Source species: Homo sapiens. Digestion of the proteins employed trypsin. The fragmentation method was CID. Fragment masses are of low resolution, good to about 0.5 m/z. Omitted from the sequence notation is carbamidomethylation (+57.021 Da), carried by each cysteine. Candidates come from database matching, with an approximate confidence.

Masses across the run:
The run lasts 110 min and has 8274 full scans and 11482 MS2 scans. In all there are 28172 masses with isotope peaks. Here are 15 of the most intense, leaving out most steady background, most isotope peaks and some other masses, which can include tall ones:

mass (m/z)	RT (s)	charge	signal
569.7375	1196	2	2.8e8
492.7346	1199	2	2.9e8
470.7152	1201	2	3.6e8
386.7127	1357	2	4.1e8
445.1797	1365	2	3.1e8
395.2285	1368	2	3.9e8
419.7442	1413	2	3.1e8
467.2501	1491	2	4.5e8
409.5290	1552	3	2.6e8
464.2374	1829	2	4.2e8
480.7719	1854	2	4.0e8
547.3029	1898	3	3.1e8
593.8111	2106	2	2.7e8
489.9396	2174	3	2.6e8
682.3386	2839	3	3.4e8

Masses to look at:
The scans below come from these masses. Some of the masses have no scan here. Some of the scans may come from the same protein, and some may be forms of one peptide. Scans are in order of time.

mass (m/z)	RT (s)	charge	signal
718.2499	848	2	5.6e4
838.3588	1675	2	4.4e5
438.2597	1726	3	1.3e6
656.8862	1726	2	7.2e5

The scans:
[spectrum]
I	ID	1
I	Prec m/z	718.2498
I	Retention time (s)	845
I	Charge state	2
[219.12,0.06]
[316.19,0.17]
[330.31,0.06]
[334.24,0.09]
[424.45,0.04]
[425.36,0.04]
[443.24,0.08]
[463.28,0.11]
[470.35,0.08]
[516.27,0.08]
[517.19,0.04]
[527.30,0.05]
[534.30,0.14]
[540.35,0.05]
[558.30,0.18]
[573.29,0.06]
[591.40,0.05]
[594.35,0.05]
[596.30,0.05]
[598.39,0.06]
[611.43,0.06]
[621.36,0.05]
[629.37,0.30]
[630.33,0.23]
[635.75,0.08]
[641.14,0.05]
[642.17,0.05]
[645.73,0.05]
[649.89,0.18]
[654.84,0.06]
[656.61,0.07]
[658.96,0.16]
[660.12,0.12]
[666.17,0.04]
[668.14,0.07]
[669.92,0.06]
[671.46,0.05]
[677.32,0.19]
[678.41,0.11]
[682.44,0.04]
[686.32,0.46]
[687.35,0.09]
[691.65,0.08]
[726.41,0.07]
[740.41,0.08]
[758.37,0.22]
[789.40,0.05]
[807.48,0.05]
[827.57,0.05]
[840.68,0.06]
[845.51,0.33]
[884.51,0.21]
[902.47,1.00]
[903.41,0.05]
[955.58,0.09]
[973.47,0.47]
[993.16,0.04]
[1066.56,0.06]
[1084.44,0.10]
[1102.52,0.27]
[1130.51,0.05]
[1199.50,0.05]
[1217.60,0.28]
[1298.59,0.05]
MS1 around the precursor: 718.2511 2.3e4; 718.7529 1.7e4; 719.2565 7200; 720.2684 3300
Peak identities: 443.24 is y4, 558.30 is y5 +D, 629.37 is y6 +A, 758.37 is y7 +E, 845.51 is y8 +S, 902.47 is y9 +G, 973.47 is y10 +A, 1102.52 is y11 +E, 1217.60 is y12 +D, 219.12 is b2 +M(+15.99)A, 334.24 is b3 +D, 463.28 is b4 +E, 534.30 is b5 +A, 591.40 is b6 +G, 807.48 is b8 +SE, 1130.51 is b11 +ADH, 658.96 is b13++ +EG, 425.36 is y4-H2O, 540.35 is y5-H2O, 611.43 is y6-H2O, 740.41 is y7-H2O, 827.57 is y8-H2O, 884.51 is y9-H2O, 955.58 is y10-H2O, 1084.44 is y11-H2O, 1199.50 is y12-H2O, 316.19 is b3-H2O, 516.27 is b5-H2O, 573.29 is b6-H2O, 789.40 is b8-H2O, 1298.59 is b13-H2O, 903.41 is y9 13C
Top hit: M(+15.99)ADEAGSEADHEGT
Probability: 0.99
Other contenders: nothing close

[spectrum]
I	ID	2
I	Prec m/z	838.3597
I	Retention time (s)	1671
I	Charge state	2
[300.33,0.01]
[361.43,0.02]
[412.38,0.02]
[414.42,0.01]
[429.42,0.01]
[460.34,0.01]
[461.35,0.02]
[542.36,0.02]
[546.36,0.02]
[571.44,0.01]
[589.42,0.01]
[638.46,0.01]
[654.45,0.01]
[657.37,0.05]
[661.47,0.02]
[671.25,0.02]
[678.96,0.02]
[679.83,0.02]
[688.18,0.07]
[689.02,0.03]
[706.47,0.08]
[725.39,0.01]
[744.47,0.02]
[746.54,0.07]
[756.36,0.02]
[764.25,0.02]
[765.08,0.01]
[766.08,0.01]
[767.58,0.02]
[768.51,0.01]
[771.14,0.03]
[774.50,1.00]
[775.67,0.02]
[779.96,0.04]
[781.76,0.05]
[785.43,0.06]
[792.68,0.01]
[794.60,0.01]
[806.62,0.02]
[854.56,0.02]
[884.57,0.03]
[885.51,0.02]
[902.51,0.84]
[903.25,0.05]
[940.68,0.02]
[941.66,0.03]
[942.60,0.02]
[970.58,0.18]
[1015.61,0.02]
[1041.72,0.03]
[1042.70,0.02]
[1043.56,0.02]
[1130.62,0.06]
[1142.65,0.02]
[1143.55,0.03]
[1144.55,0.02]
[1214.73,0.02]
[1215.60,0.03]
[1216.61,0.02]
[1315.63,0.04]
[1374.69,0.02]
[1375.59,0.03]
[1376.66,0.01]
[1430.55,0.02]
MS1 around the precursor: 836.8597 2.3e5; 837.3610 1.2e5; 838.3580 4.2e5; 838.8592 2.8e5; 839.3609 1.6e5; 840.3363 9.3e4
Peak identities: 706.47 is y6, 902.51 is y8 +PV, 661.47 is b5, 774.50 is b6 +I, 970.58 is b8 +PV, 1130.62 is b9 +C, 1315.63 is b11 +GQ, 779.96 is b13++ +DQ, 884.57 is y8-H2O, 756.36 is b6-H2O, 746.54 is a6, 775.67 is b6 13C
Top hit: RQECSIPVCGQDQV
Probability: 0.99
Other contenders: nothing close

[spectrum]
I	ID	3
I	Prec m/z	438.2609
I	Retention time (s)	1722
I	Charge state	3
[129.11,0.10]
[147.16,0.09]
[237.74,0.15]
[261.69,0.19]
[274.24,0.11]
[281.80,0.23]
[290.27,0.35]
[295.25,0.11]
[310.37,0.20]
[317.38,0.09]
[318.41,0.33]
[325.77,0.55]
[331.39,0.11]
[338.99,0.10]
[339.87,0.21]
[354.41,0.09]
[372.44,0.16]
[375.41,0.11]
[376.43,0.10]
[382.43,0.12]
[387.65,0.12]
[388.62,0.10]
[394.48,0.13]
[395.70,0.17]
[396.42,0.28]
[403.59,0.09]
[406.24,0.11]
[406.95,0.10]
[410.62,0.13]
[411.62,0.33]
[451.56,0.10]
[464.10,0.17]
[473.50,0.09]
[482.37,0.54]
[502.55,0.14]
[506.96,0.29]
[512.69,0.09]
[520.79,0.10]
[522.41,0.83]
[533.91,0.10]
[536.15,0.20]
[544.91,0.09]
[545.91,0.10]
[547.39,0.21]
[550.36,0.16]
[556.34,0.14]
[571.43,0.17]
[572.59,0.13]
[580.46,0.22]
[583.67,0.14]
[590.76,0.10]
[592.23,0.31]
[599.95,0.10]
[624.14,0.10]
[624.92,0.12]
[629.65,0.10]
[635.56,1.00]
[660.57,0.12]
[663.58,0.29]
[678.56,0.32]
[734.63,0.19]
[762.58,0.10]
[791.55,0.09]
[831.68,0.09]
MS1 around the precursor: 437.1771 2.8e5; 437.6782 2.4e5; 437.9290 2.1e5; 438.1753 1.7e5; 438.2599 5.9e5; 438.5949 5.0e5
Peak identities: 147.16 is y1 +K, 310.37 is y2 +Y, 522.41 is y4 +VI, 635.56 is y5 +L, 318.41 is y5++, 734.63 is y6 +V, 831.68 is y7 +P, 482.37 is b5, 290.27 is b6++ +P, 678.56 is b7 +V, 339.87 is b7++, 791.55 is b8 +L, 396.42 is b8++, 502.55 is b10++ +VI
Top hit: KPGQAPVLVIYK
Probability: 0.99
Other contenders: nothing close

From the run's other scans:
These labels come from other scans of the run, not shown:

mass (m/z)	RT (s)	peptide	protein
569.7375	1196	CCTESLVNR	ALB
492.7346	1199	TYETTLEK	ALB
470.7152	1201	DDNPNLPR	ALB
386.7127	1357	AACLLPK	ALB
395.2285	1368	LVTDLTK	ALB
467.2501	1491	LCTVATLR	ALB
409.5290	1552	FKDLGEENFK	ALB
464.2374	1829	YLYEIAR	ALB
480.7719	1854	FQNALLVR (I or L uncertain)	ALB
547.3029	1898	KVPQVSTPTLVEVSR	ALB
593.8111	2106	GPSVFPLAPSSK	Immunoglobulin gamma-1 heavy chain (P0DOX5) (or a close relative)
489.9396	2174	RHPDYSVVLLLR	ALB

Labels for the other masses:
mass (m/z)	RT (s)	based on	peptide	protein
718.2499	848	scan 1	M(+15.99)ADEAGSEADHEGT	FGA
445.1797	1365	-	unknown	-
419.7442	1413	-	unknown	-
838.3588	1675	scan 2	RQECSIPVCGQDQV	F2
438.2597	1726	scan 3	KPGQAPVLVIYK	IGLV3-27 (or a close relative)
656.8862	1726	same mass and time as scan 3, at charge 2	KPGQAPVLVIYK	IGLV3-27 (or a close relative)
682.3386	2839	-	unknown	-